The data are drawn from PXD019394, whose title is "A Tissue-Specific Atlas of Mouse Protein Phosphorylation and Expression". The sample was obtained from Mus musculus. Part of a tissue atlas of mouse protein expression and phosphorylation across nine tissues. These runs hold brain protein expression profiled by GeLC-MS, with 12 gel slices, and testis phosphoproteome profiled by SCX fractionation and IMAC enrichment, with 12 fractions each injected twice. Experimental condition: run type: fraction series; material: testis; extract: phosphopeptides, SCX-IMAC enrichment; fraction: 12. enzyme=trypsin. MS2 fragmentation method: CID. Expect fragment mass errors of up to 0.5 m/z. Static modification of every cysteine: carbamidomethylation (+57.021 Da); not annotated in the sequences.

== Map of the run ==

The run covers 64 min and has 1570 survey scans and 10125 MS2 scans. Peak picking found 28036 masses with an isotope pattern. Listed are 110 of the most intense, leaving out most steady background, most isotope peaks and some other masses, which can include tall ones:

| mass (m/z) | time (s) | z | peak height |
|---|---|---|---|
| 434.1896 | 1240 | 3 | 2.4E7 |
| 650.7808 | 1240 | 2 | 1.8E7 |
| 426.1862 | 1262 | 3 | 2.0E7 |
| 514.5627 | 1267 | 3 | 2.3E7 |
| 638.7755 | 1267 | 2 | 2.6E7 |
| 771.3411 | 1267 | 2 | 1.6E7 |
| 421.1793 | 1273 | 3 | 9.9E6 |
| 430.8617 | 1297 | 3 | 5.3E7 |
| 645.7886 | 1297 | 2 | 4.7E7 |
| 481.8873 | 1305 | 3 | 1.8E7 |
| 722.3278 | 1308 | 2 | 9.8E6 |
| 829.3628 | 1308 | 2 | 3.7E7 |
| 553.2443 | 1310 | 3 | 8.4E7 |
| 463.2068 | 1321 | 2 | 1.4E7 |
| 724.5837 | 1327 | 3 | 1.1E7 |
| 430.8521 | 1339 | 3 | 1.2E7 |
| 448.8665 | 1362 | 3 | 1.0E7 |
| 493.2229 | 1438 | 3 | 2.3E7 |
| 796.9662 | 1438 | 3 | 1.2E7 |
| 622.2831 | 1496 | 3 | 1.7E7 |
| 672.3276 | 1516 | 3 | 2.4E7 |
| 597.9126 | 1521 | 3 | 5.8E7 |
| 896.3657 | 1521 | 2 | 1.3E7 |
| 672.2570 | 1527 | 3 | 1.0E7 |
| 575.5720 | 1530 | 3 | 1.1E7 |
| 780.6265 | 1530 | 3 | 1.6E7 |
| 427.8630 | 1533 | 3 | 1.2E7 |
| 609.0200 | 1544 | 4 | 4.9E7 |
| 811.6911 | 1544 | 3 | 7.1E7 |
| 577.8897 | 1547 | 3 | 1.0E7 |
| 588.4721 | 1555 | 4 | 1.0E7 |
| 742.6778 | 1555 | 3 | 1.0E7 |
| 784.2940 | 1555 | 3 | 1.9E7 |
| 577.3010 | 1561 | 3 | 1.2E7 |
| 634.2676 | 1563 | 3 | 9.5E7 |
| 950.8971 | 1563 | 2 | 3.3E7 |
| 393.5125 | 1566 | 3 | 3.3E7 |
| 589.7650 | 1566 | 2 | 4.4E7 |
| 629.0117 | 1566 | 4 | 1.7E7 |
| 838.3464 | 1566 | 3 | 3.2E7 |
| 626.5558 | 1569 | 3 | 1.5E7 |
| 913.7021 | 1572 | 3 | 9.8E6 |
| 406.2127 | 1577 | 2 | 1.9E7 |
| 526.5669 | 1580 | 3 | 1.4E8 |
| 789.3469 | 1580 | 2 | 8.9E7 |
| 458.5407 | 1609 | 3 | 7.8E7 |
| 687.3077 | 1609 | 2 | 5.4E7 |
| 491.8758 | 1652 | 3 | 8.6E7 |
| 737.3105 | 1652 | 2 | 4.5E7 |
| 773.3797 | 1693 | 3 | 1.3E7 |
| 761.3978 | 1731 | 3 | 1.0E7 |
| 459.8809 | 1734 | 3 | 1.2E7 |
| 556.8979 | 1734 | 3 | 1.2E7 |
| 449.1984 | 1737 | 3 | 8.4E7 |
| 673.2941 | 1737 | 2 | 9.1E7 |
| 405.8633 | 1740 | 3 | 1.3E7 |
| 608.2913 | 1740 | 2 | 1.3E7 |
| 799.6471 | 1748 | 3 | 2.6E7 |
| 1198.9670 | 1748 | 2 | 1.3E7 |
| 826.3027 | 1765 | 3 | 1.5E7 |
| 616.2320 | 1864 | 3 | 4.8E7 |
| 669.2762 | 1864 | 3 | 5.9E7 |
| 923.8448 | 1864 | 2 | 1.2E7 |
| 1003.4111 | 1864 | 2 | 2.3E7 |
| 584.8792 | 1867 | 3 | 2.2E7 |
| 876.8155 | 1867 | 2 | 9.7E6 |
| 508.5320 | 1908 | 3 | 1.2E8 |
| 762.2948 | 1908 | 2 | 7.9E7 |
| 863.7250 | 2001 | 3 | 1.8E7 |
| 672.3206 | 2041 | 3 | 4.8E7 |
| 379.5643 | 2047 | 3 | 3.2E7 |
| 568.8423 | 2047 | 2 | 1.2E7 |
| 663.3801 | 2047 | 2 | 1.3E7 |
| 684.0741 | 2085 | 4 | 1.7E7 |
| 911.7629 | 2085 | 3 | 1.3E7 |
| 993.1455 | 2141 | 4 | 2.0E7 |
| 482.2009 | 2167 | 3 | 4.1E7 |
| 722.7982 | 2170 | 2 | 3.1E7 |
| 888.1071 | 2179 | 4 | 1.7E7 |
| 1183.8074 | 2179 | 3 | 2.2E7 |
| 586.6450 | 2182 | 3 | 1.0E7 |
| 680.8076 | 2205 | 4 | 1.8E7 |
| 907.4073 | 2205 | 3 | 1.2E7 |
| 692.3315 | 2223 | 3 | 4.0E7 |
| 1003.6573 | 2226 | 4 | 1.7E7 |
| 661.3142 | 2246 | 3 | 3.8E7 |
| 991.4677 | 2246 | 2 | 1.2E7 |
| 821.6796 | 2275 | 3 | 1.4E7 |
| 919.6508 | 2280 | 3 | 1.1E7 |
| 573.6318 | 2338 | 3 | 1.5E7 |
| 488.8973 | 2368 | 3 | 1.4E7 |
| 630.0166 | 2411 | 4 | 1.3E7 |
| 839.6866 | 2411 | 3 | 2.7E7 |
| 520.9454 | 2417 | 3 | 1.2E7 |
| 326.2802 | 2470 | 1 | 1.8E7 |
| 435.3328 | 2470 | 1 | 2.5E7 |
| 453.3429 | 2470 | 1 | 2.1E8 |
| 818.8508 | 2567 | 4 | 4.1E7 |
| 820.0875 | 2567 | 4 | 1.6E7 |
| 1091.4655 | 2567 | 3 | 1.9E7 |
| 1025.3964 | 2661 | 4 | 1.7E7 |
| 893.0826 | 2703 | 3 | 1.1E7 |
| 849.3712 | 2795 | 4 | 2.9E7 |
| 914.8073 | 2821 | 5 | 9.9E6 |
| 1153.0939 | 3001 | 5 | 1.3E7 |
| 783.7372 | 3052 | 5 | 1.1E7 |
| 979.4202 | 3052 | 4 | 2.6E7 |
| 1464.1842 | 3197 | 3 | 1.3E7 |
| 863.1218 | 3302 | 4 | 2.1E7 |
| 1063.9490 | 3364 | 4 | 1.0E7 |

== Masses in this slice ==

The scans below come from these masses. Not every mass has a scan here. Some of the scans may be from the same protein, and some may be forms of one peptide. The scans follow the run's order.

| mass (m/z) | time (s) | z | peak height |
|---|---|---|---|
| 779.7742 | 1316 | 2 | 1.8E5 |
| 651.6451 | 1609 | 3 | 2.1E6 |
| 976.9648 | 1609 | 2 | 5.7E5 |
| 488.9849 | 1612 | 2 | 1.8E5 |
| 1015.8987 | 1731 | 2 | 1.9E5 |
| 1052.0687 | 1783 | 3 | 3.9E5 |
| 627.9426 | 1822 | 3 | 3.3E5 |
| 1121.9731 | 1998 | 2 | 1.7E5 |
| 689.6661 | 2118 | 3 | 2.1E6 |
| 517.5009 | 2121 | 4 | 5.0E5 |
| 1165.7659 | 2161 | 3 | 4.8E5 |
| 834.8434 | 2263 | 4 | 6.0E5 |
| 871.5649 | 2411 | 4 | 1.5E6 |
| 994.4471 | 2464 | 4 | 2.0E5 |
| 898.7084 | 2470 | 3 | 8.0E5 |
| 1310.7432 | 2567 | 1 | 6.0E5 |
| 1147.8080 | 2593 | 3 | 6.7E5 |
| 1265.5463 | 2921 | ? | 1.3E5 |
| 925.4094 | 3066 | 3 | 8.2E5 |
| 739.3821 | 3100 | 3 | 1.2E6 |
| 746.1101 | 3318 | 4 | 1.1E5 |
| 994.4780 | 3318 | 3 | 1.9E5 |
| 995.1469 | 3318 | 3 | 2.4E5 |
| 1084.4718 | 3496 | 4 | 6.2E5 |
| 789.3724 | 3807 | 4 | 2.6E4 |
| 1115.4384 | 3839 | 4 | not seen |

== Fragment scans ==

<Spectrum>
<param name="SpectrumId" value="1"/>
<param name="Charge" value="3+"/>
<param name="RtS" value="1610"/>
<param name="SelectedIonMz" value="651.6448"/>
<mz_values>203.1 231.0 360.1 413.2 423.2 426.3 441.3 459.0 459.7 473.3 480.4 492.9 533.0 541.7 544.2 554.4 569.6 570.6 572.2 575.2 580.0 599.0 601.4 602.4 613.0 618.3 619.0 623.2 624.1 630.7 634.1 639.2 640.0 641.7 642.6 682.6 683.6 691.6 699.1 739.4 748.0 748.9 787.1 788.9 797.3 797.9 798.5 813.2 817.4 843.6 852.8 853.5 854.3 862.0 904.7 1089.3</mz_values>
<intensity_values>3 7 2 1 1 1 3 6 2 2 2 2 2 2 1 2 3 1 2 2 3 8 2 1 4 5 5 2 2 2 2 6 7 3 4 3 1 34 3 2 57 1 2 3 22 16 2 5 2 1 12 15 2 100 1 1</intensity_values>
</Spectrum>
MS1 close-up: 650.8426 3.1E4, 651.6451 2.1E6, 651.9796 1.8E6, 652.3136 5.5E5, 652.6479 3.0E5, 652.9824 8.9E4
Candidate: TEEVLSPDGSPSKS(ph)PSKK
Conf.: 0.35
Close rivals: TEEVLSPDGS(ph)PSKSPSKK (0.25); TEEVLSPDGSPSKSPS(ph)KK (0.20); TEEVLS(ph)PDGSPSKSPSKK (0.05)
Same sequence; the site is what is uncertain.
From: Gamma-adducin (Add3, Q9QYB5)
Fragment matches, assuming the first:
m/z 541.7: y10++
m/z 691.6: y13++
m/z 797.3: y15++
m/z 862.0: y16++
m/z 231.0: b2+
m/z 360.1: b3+
m/z 572.2: b5+
m/z 852.8: y16-H2O++
m/z 599.0: y11++ or y12-H3PO4++
m/z 748.0: y14++ or b14++

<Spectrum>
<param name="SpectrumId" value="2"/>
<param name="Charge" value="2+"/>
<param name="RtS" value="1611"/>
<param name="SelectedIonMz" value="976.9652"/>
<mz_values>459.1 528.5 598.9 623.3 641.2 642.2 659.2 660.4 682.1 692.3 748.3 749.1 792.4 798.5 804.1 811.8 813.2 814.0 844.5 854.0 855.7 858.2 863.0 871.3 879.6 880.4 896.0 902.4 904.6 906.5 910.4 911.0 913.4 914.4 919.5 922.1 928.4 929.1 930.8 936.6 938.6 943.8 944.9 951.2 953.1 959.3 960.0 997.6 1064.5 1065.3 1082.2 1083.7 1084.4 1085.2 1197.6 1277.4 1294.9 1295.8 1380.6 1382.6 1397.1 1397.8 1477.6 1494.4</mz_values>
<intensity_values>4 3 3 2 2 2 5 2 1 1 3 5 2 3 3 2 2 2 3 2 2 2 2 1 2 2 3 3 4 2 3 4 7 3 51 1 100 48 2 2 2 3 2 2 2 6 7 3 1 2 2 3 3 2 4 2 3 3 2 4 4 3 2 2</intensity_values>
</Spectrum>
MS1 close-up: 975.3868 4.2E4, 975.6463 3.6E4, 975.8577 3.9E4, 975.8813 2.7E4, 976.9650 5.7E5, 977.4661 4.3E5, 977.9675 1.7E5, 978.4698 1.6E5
Candidate: TEEVLSPDGSPSKS(ph)PSKK
Conf.: 0.45
Close rivals: TEEVLSPDGS(ph)PSKSPSKK (0.25); TEEVLSPDGSPSKSPS(ph)KK (0.20); TEEVLSPDGSPS(ph)KSPSKK (0.05)
Same sequence; the site is what is uncertain.
From: Gamma-adducin (Add3, Q9QYB5)
Fragment matches, assuming the first:
m/z 1197.6: y11+
m/z 659.2: b6+
m/z 910.4: b9-H2O+
m/z 660.4: b6+ 13C

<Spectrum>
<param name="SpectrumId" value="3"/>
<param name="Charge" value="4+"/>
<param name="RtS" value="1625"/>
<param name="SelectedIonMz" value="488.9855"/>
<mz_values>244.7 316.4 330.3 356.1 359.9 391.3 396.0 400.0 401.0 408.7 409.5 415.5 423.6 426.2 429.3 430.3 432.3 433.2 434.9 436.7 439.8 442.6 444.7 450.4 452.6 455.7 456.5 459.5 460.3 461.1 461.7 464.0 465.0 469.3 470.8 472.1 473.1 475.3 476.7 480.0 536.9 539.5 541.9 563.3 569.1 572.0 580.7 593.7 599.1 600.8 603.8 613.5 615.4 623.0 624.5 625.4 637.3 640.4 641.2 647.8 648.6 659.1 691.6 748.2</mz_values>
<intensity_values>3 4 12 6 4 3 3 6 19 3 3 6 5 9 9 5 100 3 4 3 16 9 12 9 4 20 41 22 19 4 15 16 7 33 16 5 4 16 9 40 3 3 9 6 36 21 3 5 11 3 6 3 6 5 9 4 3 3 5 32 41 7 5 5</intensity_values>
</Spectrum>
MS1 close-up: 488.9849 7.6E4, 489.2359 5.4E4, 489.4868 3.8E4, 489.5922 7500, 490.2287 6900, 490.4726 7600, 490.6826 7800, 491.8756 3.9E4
Candidate: TEEVLSPDGSPSKS(ph)PSKK
Conf.: 0.30
Close rivals: TEEVLSPDGSPSKSPS(ph)KK (0.30); TEEVLSPDGS(ph)PSKSPSKK (0.25); TEEVLSPDGSPS(ph)KSPSKK (0.05)
Same sequence; the site is what is uncertain.
From: Gamma-adducin (Add3, Q9QYB5)
Fragment matches, assuming the first:
m/z 459.5: y4+
m/z 541.9: y10++
m/z 647.8: y12++
m/z 432.3: y12+++
m/z 599.1: y12-H3PO4++ or y11++

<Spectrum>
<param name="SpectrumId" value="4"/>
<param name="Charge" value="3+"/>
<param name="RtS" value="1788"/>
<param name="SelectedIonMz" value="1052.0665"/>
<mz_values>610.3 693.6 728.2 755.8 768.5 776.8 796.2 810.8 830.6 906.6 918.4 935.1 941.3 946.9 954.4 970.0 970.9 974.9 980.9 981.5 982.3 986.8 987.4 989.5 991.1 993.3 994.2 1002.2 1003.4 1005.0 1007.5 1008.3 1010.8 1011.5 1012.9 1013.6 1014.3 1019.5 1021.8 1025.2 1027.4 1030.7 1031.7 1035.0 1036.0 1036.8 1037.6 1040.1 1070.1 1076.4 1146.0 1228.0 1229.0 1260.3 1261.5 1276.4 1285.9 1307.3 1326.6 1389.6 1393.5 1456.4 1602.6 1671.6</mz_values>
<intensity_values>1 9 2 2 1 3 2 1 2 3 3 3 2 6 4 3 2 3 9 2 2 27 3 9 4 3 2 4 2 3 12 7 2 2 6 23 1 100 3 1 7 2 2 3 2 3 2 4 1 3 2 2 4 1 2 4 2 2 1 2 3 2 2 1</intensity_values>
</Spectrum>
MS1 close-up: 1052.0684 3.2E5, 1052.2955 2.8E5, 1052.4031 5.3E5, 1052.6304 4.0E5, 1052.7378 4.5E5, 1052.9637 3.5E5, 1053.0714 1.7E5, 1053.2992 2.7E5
Candidate: NKGTSDSSSGNVS(ph)EGDS(ph)PPDSQEDTFHGR
Conf.: 0.60
Close rivals: NKGTSDS(ph)SSGNVSEGDS(ph)PPDSQEDTFHGR (0.10); NKGTSDSS(ph)SGNVSEGDS(ph)PPDSQEDTFHGR (0.05); NKGTSDSSS(ph)GNVSEGDS(ph)PPDSQEDTFHGR (0.05)
Same sequence; the site is what is uncertain.
From: PHD finger protein 10 (Phf10, Q9D8M7)
Fragment matches, assuming the first:
m/z 989.5: y8+
m/z 1076.4: y9+
m/z 693.6: y12++
m/z 776.8: y13++
m/z 1010.8: y17++
m/z 1146.0: y20++
m/z 1276.4: y23++
m/z 1602.6: b16+
m/z 1040.1: b20++
m/z 1393.5: b26++
m/z 1389.6: b15-H3PO4+
m/z 1671.6: b17-H3PO4+
m/z 991.1: b20-H3PO4++
m/z 1007.5: a11+
m/z 1019.5: precursor-H3PO4+++

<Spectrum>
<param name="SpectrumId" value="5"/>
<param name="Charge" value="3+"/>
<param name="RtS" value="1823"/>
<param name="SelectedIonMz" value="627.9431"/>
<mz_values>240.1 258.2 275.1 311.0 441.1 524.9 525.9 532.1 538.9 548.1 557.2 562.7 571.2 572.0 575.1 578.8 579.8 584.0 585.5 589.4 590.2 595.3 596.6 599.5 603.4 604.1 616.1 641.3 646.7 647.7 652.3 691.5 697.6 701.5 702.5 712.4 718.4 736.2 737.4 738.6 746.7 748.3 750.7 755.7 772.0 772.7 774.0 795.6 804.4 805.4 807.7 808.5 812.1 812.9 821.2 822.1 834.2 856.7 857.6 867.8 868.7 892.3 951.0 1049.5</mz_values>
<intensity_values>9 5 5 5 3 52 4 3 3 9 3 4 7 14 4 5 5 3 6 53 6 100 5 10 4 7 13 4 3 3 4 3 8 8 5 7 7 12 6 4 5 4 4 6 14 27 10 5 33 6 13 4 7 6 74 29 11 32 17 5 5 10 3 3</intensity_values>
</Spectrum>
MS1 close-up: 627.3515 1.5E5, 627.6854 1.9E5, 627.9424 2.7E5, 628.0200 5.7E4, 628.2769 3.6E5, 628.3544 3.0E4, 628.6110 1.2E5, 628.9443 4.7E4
Candidate: RKS(ph)QSS(ph)PPYSTIDQK
Conf.: 0.65
Close rivals: RKSQS(ph)S(ph)PPYSTIDQK (0.15); RKS(ph)QS(ph)SPPYSTIDQK (0.15)
Same sequence; the site is what is uncertain.
From: Nik-related protein kinase (Nrk, Q9R0G8)
Fragment matches, assuming the first:
m/z 275.1: y2+
m/z 691.5: y6+
m/z 524.9: y9++
m/z 834.2: b6+
m/z 804.4: b13++
m/z 599.5: y10-H2O++
m/z 736.2: b6-H3PO4+
m/z 641.3: b11-H3PO4++
m/z 755.7: b13-H3PO4++
m/z 595.3: precursor-H3PO4+++
m/z 737.4: b6-H3PO4+ 13C

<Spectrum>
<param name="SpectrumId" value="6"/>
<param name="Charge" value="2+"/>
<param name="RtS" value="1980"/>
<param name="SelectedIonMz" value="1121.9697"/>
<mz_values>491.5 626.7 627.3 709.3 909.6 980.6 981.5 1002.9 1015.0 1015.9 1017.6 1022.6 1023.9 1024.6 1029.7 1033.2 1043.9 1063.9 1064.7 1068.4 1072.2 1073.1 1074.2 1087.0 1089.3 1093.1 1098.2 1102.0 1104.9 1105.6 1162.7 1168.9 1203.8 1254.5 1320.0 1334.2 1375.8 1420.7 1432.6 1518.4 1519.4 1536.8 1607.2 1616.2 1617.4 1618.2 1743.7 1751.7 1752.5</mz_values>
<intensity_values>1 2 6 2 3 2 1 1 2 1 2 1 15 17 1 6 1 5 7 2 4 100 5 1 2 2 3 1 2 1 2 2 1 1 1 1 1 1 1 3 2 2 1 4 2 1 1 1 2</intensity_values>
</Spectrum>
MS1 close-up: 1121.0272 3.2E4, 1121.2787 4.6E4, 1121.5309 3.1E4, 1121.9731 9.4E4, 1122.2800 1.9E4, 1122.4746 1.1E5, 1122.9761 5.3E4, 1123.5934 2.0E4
Candidate: RLLEDS(ph)ES(ph)EDEAPPSRPR
Conf.: 0.60
Close rivals: RLLEDS(ph)ESEDEAPPS(ph)RPR (0.15); RLLEDSES(ph)EDEAPPS(ph)RPR (0.10)
Same sequence; the site is what is uncertain.
From: Splicing factor YJU2 (Yju2, Q9D6J3)
Fragment matches, assuming the first:
m/z 709.3: y6+
m/z 909.6: y8+
m/z 1024.6: y9+
m/z 627.3: b5+
m/z 1518.4: y13-H3PO4+
m/z 1073.1: precursor-H3PO4++
m/z 1519.4: y13-H3PO4+ 13C

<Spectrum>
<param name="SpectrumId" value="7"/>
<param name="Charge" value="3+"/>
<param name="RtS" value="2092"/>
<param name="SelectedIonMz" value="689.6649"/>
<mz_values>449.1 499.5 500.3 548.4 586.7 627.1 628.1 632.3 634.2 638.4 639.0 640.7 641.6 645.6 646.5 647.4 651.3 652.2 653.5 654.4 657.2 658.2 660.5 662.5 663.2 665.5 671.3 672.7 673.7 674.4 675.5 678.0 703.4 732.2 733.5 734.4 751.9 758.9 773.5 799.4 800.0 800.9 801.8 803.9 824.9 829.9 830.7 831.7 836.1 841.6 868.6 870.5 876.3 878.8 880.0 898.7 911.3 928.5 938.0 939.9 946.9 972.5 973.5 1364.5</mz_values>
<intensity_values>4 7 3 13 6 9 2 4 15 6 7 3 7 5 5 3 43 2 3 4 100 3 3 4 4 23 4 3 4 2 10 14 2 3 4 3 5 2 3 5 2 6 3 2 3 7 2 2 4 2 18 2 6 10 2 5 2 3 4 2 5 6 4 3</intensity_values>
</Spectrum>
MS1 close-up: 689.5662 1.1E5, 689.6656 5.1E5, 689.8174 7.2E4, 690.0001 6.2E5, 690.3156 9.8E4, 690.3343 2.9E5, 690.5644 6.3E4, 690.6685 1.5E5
Candidate: GPGVGVHVPATPQGS(ph)PMKDR
Conf.: 0.98
From: Tubulin-specific chaperone cofactor E-like protein (Tbcel, Q8C5W3)
Fragment matches:
m/z 548.4: y9++
m/z 878.8: y16++
m/z 928.5: y17++
m/z 703.4: b8+
m/z 972.5: b11+
m/z 662.5: b15-H3PO4++
m/z 675.5: a8+
m/z 634.2: y12-H3PO4++ or y11++
m/z 657.2: precursor-H3PO4+++
m/z 973.5: b11+ 13C

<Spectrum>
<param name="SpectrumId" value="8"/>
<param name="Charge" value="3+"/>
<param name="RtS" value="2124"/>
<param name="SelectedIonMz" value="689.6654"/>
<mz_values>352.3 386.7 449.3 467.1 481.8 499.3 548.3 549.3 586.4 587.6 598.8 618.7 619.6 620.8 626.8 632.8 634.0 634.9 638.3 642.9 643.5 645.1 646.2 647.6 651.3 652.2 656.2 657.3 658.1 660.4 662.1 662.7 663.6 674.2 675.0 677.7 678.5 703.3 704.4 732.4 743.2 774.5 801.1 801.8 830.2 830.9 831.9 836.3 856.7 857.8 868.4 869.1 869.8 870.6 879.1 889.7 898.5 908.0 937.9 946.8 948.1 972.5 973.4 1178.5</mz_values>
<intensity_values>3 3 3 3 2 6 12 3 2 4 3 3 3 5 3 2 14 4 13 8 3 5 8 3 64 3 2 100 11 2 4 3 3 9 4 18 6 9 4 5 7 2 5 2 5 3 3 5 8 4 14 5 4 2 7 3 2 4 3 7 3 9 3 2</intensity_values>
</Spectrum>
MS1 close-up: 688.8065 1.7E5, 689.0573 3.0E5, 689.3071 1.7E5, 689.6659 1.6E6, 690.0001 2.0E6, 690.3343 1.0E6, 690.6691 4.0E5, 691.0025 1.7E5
The same precursor as scan 7. The peaks in common include scan 7's b8+, b11+ and y9++.
Candidate: GPGVGVHVPATPQGS(ph)PMKDR
Conf.: 0.99
From: Tubulin-specific chaperone cofactor E-like protein (Tbcel, Q8C5W3)
Fragment matches:
m/z 646.2: y5+
m/z 548.3: y9++
m/z 732.4: y13++
m/z 467.1: b6+
m/z 703.3: b8+
m/z 972.5: b11+
m/z 908.0: y18-H3PO4++
m/z 634.0: y12-H3PO4++ or y11++
m/z 638.3: y18+++ or y19-H3PO4+++
m/z 674.2: y12-H2O++ or y12-NH3++
m/z 657.3: precursor-H3PO4+++
m/z 704.4: b8+ 13C
m/z 973.4: b11+ 13C

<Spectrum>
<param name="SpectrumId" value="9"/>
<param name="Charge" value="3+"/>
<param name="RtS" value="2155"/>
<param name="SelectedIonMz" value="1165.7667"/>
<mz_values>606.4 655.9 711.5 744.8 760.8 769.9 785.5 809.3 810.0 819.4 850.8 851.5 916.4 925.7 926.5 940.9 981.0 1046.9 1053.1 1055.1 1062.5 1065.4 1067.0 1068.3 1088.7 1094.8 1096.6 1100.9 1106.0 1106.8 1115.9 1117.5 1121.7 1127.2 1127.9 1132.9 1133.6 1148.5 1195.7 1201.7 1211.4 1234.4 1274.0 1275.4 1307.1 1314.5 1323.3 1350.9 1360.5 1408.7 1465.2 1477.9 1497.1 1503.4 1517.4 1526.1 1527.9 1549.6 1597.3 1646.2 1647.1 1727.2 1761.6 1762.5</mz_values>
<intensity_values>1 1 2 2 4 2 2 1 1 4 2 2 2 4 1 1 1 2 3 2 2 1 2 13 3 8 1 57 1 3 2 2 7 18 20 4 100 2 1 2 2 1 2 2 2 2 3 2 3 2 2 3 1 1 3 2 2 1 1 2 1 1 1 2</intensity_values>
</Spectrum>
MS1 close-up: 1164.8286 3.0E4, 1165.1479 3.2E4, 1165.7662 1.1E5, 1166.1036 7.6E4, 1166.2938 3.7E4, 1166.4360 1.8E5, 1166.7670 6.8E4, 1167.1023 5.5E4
Candidate: SNTTCDGDKESEIEDVET(ph)DS(ph)GNS(ph)PEDLRR
Conf.: 0.30
Close rivals: SNTTCDGDKES(ph)EIEDVETDS(ph)GNS(ph)PEDLRR (0.20); SNTTCDGDKES(ph)EIEDVET(ph)DSGNS(ph)PEDLRR (0.15); S(ph)NTTCDGDKESEIEDVETDS(ph)GNS(ph)PEDLRR (0.05)
Same sequence; the site is what is uncertain.
From: Mesoderm induction early response protein 3 (Mier3, Q3UHF3), if the peptide is right
Fragment matches, assuming the first:
m/z 1323.3: y21++
m/z 744.8: y12-H3PO4++
m/z 1274.0: y21-H3PO4++
m/z 1477.9: b26-H3PO4++
m/z 1517.4: b26-H2O++
m/z 1133.6: precursor-H3PO4+++

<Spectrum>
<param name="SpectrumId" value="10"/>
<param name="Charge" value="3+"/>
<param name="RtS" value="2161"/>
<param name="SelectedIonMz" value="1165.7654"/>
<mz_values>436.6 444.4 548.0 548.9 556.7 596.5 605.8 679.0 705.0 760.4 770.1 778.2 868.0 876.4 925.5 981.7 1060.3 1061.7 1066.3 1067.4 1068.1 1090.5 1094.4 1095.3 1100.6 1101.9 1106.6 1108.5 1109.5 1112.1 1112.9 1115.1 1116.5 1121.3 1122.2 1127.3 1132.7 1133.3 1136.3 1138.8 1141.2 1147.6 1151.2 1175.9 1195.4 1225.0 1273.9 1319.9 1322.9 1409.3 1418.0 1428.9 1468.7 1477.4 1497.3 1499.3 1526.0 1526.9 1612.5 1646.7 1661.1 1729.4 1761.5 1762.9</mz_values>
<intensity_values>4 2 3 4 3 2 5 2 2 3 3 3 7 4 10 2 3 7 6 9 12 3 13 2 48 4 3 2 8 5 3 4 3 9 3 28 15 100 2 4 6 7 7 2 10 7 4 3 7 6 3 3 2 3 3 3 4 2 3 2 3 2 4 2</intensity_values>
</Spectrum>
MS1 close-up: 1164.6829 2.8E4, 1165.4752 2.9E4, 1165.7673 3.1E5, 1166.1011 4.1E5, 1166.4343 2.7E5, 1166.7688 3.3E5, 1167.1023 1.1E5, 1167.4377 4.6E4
Candidate: SNTTCDGDKES(ph)EIEDVET(ph)DSGNS(ph)PEDLRR
Conf.: 0.45
Close rivals: SNTTCDGDKES(ph)EIEDVET(ph)DS(ph)GNSPEDLRR (0.30); SNTTCDGDKES(ph)EIEDVETDS(ph)GNS(ph)PEDLRR (0.10)
Same sequence; the site is what is uncertain.
From: Mesoderm induction early response protein 3 (Mier3, Q3UHF3)
Fragment matches, assuming the first:
m/z 444.4: y3+
m/z 605.8: y10++
m/z 868.0: y14++
m/z 925.5: y15++
m/z 1409.3: y23++
m/z 1108.5: b10+
m/z 1646.7: b14+
m/z 1761.5: b15+
m/z 1661.1: b28++
m/z 705.0: y12-H3PO4++
m/z 1094.4: b19-H3PO4++
m/z 1477.4: b26-H3PO4++
m/z 1133.3: precursor-H3PO4+++

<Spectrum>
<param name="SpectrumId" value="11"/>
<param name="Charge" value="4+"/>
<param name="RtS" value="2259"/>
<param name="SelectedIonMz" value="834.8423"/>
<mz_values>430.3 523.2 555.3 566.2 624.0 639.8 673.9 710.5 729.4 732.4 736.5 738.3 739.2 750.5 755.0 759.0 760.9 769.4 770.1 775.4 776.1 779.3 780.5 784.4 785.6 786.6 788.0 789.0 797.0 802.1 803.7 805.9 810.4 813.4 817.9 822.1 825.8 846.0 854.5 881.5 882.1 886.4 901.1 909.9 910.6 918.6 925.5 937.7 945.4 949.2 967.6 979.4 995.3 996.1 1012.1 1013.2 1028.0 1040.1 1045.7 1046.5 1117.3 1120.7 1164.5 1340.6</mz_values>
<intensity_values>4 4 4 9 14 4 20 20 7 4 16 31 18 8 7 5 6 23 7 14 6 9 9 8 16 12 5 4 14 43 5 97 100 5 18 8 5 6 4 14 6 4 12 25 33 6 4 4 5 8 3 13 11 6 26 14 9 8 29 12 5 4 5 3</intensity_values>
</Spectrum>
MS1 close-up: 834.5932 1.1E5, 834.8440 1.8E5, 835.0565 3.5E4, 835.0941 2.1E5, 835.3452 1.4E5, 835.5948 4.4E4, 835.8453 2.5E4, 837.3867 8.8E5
Candidate: SNTTCDGDKES(ph)EIEDVETDSGNSPEDLRR as its M+1 isotope
Conf.: 0.45
Close rivals: S(ph)NTTCDGDKESEIEDVETDSGNSPEDLRR as its M+1 isotope (0.20); SNTTCDGDKES(ph)EIEDVETDSGN(deam)SPEDLRR (0.10); SNT(ph)TCDGDKESEIEDVETDSGNSPEDLRR as its M+1 isotope (0.05)
From: Mesoderm induction early response protein 3 (Mier3, Q3UHF3), if the peptide is right
Fragment matches, assuming the first:
m/z 785.6: y6+
m/z 566.2: y10++
m/z 673.9: y12++
m/z 788.0: y14++
m/z 909.9: y16++
m/z 1012.1: y26+++
m/z 736.5: b7+
m/z 979.4: b9+
m/z 881.5: b15++
m/z 995.3: b17++
m/z 854.5: y7-H2O+
m/z 901.1: y16-H2O++
m/z 710.5: b13-H3PO4++
m/z 882.1: b16-H3PO4++
m/z 1045.7: y27+++ or b18++
m/z 810.4: precursor-H3PO4++++

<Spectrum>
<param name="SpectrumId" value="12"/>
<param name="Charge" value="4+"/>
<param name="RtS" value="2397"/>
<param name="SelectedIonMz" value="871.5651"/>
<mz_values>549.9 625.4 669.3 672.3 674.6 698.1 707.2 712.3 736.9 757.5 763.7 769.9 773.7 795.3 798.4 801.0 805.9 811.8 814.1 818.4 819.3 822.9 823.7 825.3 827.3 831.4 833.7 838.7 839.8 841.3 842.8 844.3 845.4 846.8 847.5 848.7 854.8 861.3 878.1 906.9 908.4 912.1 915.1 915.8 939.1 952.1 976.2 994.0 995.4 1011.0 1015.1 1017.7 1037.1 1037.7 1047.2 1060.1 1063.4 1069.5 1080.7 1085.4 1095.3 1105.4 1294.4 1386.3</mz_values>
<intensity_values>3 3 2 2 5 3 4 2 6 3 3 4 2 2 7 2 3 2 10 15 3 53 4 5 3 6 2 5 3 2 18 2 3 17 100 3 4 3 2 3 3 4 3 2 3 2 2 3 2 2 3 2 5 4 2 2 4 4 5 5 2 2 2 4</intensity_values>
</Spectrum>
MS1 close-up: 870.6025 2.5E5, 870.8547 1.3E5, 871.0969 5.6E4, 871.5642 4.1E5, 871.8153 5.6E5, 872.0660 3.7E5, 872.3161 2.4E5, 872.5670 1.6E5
Candidate: GRES(ph)DEDT(ph)EDAS(ph)ETDLAKHDEEDYVEMK
Conf.: 0.50
Close rivals: GRES(ph)DEDTEDAS(ph)ET(ph)DLAKHDEEDYVEMK (0.10); GRES(ph)DEDT(ph)EDASET(ph)DLAKHDEEDYVEMK (0.05)
Same sequence; the site is what is uncertain.
From: Sin3 histone deacetylase corepressor complex component SDS3 (Suds3, Q8BR65), if the peptide is right
Fragment matches, assuming the first:
m/z 669.3: y5+
m/z 861.3: y14++
m/z 912.1: y15++
m/z 1060.1: y17++
m/z 625.4: b5+
m/z 847.5: precursor-H3PO4++++

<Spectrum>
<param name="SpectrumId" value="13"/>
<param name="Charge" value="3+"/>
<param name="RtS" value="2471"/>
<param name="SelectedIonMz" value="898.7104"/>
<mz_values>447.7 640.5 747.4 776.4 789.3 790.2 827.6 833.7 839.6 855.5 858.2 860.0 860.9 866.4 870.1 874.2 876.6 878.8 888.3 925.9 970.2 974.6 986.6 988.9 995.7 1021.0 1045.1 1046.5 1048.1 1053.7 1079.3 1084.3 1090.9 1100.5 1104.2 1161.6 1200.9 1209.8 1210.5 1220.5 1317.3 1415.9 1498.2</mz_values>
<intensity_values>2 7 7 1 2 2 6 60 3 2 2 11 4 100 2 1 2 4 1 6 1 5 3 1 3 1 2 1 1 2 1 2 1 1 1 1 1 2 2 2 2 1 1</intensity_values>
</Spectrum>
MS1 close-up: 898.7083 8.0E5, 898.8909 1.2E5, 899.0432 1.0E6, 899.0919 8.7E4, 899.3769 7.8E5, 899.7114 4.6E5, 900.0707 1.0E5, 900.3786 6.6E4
Candidate: RVS(ph)S(ph)DEEHTVDSCIGDIKTETR
Conf.: 0.65
Close rivals: RVS(ph)SDEEHT(ph)VDSCIGDIKTETR (0.10); RVSS(ph)DEEHT(ph)VDSCIGDIKTETR (0.10)
Same sequence; the site is what is uncertain.
From: Ubiquitin carboxyl-terminal hydrolase 34 (Usp34, Q6ZQ93)
Fragment matches, assuming the first:
m/z 640.5: y11++
m/z 995.7: y17++
m/z 974.6: b16++
m/z 986.6: y17-H2O++
m/z 1317.3: b11-H3PO4+
m/z 839.6: b14-H3PO4++
m/z 866.4: precursor-H3PO4+++

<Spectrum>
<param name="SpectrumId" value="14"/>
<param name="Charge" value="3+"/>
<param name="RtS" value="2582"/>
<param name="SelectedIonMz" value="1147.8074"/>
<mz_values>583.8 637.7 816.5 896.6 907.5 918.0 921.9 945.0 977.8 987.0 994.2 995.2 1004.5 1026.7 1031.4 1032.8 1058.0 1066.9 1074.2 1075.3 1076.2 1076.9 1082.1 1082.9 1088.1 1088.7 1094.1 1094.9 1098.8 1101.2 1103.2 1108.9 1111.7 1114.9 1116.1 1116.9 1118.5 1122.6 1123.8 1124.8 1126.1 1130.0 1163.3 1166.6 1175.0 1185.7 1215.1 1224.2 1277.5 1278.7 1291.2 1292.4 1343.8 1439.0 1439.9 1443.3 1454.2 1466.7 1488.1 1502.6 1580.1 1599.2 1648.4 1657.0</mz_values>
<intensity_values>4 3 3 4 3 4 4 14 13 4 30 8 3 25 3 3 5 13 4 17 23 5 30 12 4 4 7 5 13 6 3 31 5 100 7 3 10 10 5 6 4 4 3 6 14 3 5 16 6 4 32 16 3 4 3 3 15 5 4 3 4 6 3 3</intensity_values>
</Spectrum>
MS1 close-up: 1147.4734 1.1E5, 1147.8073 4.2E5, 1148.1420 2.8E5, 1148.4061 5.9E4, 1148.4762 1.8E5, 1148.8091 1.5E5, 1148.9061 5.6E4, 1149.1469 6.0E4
Candidate: VRHPFAPTS(ph)TASS(ph)DNEEYPSLPDNSDSTMK as its M+1 isotope
Conf.: 0.20
Close rivals: VRHPFAPTS(ph)TAS(ph)SDNEEYPSLPDNSDSTMK as its M+1 isotope (0.20); VRHPFAPT(ph)S(ph)TASSDNEEYPSLPDNSDSTMK as its M+1 isotope (0.15); VRHPFAPTS(ph)T(ph)ASSDNEEYPSLPDNSDSTMK as its M+1 isotope (0.10)
Same sequence; the site is what is uncertain.
From: ENTH domain containing 1 (Enthd1, E9Q1Z2), if the peptide is right
Fragment matches, assuming the first:
m/z 994.2: y9+
m/z 1291.2: y12+
m/z 1454.2: y13+
m/z 1075.3: b18++
m/z 1224.2: b21++
m/z 1488.1: b26++
m/z 1076.2: b10-H3PO4+
m/z 945.0: b17-H3PO4++
m/z 1026.7: b18-H3PO4++
m/z 1066.9: b18-NH3++
m/z 1118.5: b20-H3PO4++
m/z 1439.0: b26-H3PO4++
m/z 1098.8: b29+++ or y19++
m/z 1175.0: b21-H3PO4++ or y21-H2O++
m/z 1114.9: precursor-H3PO4+++
m/z 995.2: y9+ 13C

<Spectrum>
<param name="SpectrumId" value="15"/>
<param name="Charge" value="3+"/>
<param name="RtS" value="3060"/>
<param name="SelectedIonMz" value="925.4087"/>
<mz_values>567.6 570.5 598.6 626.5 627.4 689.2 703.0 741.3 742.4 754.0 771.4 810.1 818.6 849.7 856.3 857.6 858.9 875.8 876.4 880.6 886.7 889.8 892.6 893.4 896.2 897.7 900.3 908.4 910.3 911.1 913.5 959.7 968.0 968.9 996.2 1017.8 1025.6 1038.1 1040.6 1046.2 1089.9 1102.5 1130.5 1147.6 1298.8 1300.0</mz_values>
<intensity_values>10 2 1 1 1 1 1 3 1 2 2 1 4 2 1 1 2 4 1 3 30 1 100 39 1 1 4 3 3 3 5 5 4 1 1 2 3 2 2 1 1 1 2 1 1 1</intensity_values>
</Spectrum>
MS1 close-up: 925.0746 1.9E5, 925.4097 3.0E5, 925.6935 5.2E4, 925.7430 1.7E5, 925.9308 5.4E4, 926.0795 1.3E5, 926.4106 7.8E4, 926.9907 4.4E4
Candidate: RNLLEDDS(ph)DEEEDFFLRGPSGPR as its M+1 isotope
Conf.: 0.99
From: Vesicle-associated membrane protein 4 (Vamp4, O70480)
Fragment matches:
m/z 567.6: y10++
m/z 818.6: y14++
m/z 875.8: y15++
m/z 741.3: b6+
m/z 910.3: y16-H3PO4++
m/z 1025.6: y18-H3PO4++
m/z 1040.6: b9-H3PO4+
m/z 892.6: precursor-H3PO4+++
m/z 742.4: b6+ 13C

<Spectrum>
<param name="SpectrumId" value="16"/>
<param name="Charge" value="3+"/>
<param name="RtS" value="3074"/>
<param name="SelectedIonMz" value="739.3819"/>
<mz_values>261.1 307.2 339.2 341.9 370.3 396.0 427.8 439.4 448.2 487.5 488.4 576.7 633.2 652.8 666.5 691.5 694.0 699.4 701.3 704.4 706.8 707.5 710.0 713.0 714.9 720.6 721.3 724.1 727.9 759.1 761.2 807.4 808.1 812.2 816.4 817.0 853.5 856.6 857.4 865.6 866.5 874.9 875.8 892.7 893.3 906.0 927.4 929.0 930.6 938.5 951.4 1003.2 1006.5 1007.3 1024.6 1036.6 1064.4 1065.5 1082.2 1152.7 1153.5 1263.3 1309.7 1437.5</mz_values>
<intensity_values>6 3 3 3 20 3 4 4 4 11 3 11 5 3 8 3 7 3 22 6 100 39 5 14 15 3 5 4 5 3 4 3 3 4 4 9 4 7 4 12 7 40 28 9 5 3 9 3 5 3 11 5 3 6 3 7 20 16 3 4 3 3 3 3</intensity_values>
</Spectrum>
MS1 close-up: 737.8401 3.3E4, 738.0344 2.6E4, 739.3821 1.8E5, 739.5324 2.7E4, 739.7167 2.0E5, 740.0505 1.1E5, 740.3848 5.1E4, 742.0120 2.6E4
Candidate: RGSS(ph)PGSLEIPKDLPDILNK
Conf.: 0.80
Close rivals: RGS(ph)SPGSLEIPKDLPDILNK (0.15)
Same sequence; the site is what is uncertain.
From: Ral GTPase-activating protein subunit alpha-1 (Ralgapa1, Q6GYP7)
Fragment matches, assuming the first:
m/z 261.1: y2+
m/z 487.5: y4+
m/z 699.4: y6+
m/z 927.4: y8+
m/z 1152.7: y10+
m/z 576.7: y10++
m/z 874.9: y16++
m/z 951.4: b9+
m/z 1064.4: b10+
m/z 808.1: b15++
m/z 865.6: b16++
m/z 853.5: b9-H3PO4+
m/z 759.1: b15-H3PO4++
m/z 816.4: b16-H3PO4++
m/z 706.8: precursor-H3PO4+++
m/z 488.4: y4+ 13C
m/z 1065.5: b10+ 13C
m/z 1153.5: y10+ 13C

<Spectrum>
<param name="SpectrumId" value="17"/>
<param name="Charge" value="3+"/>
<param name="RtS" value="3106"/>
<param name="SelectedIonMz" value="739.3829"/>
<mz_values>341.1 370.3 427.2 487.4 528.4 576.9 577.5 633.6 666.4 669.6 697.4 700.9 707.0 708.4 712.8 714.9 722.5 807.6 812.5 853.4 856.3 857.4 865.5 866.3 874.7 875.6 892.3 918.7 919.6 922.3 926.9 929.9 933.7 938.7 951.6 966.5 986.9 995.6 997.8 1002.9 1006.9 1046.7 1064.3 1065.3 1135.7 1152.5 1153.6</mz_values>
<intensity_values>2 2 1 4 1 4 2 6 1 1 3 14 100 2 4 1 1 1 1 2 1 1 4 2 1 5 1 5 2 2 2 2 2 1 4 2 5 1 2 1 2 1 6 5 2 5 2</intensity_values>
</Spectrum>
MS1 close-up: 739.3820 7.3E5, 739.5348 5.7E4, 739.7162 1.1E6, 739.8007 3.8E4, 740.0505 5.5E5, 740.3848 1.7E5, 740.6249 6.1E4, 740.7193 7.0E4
Candidate: RGSS(ph)PGSLEIPKDLPDILNK
Conf.: 0.65
Close rivals: RGS(ph)SPGSLEIPKDLPDILNK (0.25); RGSSPGS(ph)LEIPKDLPDILNK (0.10)
Same sequence; the site is what is uncertain.
From: Ral GTPase-activating protein subunit alpha-1 (Ralgapa1, Q6GYP7)
Fragment matches, assuming the first:
m/z 487.4: y4+
m/z 1152.5: y10+
m/z 576.9: y10++
m/z 1064.3: b10+
m/z 865.5: b16++
m/z 370.3: b4-H3PO4+
m/z 853.4: b9-H3PO4+
m/z 966.5: b10-H3PO4+
m/z 986.9: b19-H3PO4++
m/z 707.0: precursor-H3PO4+++
m/z 1065.3: b10+ 13C
m/z 1153.6: y10+ 13C

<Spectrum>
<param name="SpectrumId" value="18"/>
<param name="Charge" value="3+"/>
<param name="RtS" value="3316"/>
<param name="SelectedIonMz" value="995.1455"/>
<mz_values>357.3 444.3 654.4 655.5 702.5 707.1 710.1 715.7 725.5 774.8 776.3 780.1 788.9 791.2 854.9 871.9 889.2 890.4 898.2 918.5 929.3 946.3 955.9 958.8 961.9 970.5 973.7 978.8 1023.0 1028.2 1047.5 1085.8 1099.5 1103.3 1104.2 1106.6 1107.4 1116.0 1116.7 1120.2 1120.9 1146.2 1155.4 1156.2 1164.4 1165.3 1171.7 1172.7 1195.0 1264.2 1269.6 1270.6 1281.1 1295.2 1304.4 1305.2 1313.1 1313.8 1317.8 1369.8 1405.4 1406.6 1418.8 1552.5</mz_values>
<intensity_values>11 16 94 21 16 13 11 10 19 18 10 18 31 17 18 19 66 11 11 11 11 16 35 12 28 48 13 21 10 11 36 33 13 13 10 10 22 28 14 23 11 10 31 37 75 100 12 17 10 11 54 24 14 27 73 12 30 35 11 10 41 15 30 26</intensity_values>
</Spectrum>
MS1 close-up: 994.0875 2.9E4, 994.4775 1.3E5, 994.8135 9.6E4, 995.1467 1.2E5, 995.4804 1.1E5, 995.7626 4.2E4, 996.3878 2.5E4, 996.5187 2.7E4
Candidate: HKS(ph)DVEIPATVTAFSFEDDSAPLSPLK as its M+2 isotope
Conf.: 0.90
From: Gamma-adducin (Add3, Q9QYB5)
Fragment matches:
m/z 357.3: y3+
m/z 444.3: y4+
m/z 654.4: y6+
m/z 1405.4: y13+
m/z 1552.5: y14+
m/z 1047.5: y20++
m/z 1103.3: y21++
m/z 889.2: b7+
m/z 715.7: b13++
m/z 788.9: b14++
m/z 970.5: b17++
m/z 1028.2: b18++
m/z 1085.8: b19++
m/z 1164.4: b21++
m/z 1269.6: b23++
m/z 1313.1: b24++
m/z 791.2: b7-H3PO4+
m/z 978.8: b18-H3PO4++
m/z 1155.4: b21-H2O++
m/z 1264.2: b24-H3PO4++
m/z 655.5: y6+ 13C
m/z 890.4: b7+ 13C

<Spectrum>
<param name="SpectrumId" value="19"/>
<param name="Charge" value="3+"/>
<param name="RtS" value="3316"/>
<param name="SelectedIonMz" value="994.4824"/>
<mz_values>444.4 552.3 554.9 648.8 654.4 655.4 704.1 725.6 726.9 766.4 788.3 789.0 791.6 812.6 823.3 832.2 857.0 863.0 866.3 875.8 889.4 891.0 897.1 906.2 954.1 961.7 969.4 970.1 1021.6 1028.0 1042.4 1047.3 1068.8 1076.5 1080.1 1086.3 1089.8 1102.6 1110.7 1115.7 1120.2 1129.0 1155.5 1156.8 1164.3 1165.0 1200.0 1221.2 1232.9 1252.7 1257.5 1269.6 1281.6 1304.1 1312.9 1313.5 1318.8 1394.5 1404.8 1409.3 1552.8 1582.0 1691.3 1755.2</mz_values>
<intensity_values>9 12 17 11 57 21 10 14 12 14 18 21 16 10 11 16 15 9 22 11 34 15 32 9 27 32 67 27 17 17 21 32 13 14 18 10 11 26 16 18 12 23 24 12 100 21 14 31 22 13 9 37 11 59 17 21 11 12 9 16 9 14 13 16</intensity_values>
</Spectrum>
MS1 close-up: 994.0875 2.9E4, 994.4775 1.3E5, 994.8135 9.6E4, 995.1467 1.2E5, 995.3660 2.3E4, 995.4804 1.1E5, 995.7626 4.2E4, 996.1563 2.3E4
Candidate: HKS(ph)DVEIPATVTAFSFEDDSAPLSPLK
Conf.: 0.85
From: Gamma-adducin (Add3, Q9QYB5)
Fragment matches:
m/z 444.4: y4+
m/z 654.4: y6+
m/z 725.6: y7+
m/z 1042.4: y10+
m/z 1318.8: y12+
m/z 1552.8: y14+
m/z 863.0: y16++
m/z 1047.3: y20++
m/z 889.4: b7+
m/z 1257.5: b11+
m/z 789.0: b14++
m/z 832.2: b15++
m/z 906.2: b16++
m/z 1028.0: b18++
m/z 1129.0: b20++
m/z 1269.6: b23++
m/z 1313.5: b24++
m/z 954.1: y18-H2O++
m/z 969.4: b8-NH3+
m/z 857.0: b16-H3PO4++
m/z 897.1: b16-H2O++
m/z 1076.5: b19-H2O++
m/z 1080.1: b20-H3PO4++
m/z 1115.7: b21-H3PO4++
m/z 1155.5: b21-H2O++
m/z 1304.1: b24-H2O++
m/z 1409.3: b26-H2O++
m/z 812.6: y15++ or y8+
m/z 1164.3: b21++ or b22-H3PO4++
m/z 961.7: precursor-H3PO4+++
m/z 655.4: y6+ 13C

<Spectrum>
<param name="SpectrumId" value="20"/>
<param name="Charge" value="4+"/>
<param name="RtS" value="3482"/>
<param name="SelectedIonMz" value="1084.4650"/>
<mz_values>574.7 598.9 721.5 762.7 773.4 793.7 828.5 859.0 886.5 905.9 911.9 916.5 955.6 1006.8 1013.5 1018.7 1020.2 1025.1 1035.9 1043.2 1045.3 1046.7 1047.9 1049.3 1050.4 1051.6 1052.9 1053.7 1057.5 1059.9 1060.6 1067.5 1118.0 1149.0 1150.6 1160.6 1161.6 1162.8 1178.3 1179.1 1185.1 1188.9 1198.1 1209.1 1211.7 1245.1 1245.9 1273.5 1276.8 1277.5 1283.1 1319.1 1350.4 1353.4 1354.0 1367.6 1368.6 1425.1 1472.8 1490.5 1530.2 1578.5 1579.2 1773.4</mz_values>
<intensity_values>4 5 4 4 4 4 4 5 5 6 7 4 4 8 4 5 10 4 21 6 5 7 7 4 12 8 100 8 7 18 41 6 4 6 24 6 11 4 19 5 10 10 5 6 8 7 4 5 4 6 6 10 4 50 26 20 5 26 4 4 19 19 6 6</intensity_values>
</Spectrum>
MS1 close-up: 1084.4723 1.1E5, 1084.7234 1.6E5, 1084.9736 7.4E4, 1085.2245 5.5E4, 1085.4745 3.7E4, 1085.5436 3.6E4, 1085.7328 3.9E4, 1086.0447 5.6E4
Candidate: YLPLNTALYEPPLDPELPALDS(ph)DGDS(ph)DDGEDGGGDEKRK as its M+1 isotope
Conf.: 0.80
Close rivals: YLPLN(deam)TALYEPPLDPELPALDS(ph)DGDS(ph)DDGEDGGGDEKRK (0.10)
Either deamidation, or the instrument picked a heavier isotope.
From: PHD finger protein 10 (Phf10, Q9D8M7)
Fragment matches, assuming the first:
m/z 859.0: y16++
m/z 916.5: y17++
m/z 1057.5: y19++
m/z 1198.1: y22++
m/z 1319.1: y24++
m/z 1367.6: y25++
m/z 1425.1: y26++
m/z 1530.2: y28++
m/z 1578.5: y29++
m/z 1052.9: y29+++
m/z 1211.7: y33+++
m/z 1353.4: y37+++
m/z 773.4: b7+
m/z 886.5: b8+
m/z 1149.0: y22-H3PO4++
m/z 1188.9: y22-H2O++
m/z 1160.6: b10-H2O+
m/z 1161.6: b10-NH3+
m/z 1150.6: a10+ or y31+++
m/z 1059.9: precursor-H3PO4++++

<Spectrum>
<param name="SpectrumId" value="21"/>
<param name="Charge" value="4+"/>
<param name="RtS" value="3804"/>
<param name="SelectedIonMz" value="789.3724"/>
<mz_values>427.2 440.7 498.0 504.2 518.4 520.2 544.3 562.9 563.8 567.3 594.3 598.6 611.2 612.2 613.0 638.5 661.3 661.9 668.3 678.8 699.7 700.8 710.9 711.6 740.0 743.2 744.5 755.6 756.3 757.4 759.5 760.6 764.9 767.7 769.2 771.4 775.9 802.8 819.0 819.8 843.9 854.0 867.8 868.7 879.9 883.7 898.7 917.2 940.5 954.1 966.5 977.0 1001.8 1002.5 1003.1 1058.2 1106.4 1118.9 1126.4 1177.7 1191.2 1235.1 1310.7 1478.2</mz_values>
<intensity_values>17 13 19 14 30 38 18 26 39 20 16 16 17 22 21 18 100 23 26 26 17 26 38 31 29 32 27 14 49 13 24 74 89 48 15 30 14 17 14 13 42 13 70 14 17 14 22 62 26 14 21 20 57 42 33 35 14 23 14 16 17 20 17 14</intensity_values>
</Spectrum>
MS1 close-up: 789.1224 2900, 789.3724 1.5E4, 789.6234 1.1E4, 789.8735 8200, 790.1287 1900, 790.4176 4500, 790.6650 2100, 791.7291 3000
Candidate: RHS(ph)PES(ph)PSIAVVESELVAEYITTVSHR as its M+1 isotope
Conf.: 0.85
Close rivals: RHS(ph)PESPS(ph)IAVVESELVAEYITTVSHR as its M+1 isotope (0.05); RHSPES(ph)PS(ph)IAVVESELVAEYITTVSHR as its M+1 isotope (0.05)
Same sequence; the site is what is uncertain.
From: BRCA2-interacting transcriptional repressor EMSY (Emsy, Q8BMB0)
Fragment matches, assuming the first:
m/z 638.5: y11++
m/z 759.5: y13++
m/z 802.8: y14++
m/z 867.8: y15++
m/z 917.2: y16++
m/z 966.5: y17++
m/z 1001.8: y18++
m/z 767.7: y21+++
m/z 898.7: y24+++
m/z 661.3: b11++
m/z 710.9: b12++
m/z 883.7: b15++
m/z 756.3: b6-H3PO4+
m/z 427.2: b7-H3PO4++
m/z 562.9: b10-H3PO4++
m/z 819.0: b14++ or b21+++
m/z 764.9: precursor-H3PO4++++
m/z 757.4: b6-H3PO4+ 13C

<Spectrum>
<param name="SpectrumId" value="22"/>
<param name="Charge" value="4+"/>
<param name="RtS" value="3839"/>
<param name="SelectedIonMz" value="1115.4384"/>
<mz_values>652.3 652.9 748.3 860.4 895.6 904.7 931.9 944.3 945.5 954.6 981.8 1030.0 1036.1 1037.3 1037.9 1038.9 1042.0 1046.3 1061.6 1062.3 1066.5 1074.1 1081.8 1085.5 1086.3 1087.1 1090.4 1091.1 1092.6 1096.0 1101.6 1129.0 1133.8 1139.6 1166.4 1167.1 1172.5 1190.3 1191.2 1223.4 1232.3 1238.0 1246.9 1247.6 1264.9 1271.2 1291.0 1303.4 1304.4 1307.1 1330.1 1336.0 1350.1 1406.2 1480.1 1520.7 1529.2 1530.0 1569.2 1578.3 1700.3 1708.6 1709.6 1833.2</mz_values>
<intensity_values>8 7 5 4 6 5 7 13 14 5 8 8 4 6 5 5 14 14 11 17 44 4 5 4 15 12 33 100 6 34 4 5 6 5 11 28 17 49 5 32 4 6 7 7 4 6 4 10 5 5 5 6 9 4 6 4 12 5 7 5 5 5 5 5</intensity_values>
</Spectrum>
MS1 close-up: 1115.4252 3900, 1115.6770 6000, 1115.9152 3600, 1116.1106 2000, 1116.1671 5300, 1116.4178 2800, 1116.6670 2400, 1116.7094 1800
Candidate: no confident match

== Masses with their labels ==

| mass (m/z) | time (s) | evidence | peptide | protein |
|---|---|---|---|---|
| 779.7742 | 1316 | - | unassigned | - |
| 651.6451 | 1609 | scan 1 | TEEVLSPDGSPSKS(ph)PSKK (site uncertain) | Add3 |
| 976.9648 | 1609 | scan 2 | TEEVLSPDGSPSKS(ph)PSKK (site uncertain) | Add3 |
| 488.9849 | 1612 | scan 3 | TEEVLSPDGSPSKS(ph)PSKK (site uncertain) | Add3 |
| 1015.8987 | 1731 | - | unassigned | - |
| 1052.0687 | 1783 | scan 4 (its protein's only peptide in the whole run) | NKGTSDSSSGNVS(ph)EGDS(ph)PPDSQEDTFHGR (site uncertain) | Phf10 (rests on one peptide) |
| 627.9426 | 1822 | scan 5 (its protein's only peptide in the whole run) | RKS(ph)QSS(ph)PPYSTIDQK (site uncertain) | Nrk (rests on one peptide) |
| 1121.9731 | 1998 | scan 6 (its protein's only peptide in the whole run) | RLLEDS(ph)ES(ph)EDEAPPSRPR (site uncertain) | Yju2 (rests on one peptide) |
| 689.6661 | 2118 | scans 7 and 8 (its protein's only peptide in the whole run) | GPGVGVHVPATPQGS(ph)PMKDR | Tbcel (rests on one peptide) |
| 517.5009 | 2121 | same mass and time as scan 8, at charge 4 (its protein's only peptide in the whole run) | GPGVGVHVPATPQGS(ph)PMKDR | Tbcel (rests on one peptide) |
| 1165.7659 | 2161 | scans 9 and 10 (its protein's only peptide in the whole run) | SNTTCDGDKES(ph)EIEDVET(ph)DSGNS(ph)PEDLRR (site uncertain) | Mier3 (rests on one peptide) |
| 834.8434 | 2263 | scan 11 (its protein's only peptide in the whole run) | SNTTCDGDKES(ph)EIEDVETDSGNSPEDLRR as its M+1 isotope (only a guess) | Mier3, if the peptide is right (rests on one peptide) |
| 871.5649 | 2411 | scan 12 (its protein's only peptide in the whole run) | GRES(ph)DEDT(ph)EDAS(ph)ETDLAKHDEEDYVEMK (uncertain) | Suds3, if the peptide is right (rests on one peptide) |
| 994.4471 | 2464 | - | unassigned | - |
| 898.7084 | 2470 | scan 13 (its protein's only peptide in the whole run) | RVS(ph)S(ph)DEEHTVDSCIGDIKTETR (site uncertain) | Usp34 (rests on one peptide) |
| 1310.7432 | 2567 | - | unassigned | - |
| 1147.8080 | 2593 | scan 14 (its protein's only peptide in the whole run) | VRHPFAPTS(ph)TASS(ph)DNEEYPSLPDNSDSTMK as its M+1 isotope (only a guess) | Enthd1, if the peptide is right (rests on one peptide) |
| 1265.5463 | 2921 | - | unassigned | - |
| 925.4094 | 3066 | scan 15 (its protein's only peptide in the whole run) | RNLLEDDS(ph)DEEEDFFLRGPSGPR as its M+1 isotope | Vamp4 (rests on one peptide) |
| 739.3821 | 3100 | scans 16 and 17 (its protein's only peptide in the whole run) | RGSS(ph)PGSLEIPKDLPDILNK (site uncertain) | Ralgapa1 (rests on one peptide) |
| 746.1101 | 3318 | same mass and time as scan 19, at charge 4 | HKS(ph)DVEIPATVTAFSFEDDSAPLSPLK | Add3 |
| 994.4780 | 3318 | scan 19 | HKS(ph)DVEIPATVTAFSFEDDSAPLSPLK | Add3 |
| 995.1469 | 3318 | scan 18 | HKS(ph)DVEIPATVTAFSFEDDSAPLSPLK as its M+2 isotope | Add3 |
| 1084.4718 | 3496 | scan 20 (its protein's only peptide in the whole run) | YLPLNTALYEPPLDPELPALDS(ph)DGDS(ph)DDGEDGGGDEKRK as its M+1 isotope (uncertain) | Phf10 (rests on one peptide) |
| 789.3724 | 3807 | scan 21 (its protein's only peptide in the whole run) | RHS(ph)PES(ph)PSIAVVESELVAEYITTVSHR as its M+1 isotope (site uncertain) | Emsy (rests on one peptide) |
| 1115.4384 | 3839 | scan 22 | unassigned | - |

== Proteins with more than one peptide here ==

- Scans 1, 2, 3, 18 and 19: 2 peptides of Gamma-adducin (Add3, Q9QYB5). These scans cover residues 400-426 and 668-685 of its 706 residues.
- Scans 4 and 20: 2 peptides of PHD finger protein 10 (Phf10, Q9D8M7). These scans cover residues 275-342 of its 497 residues.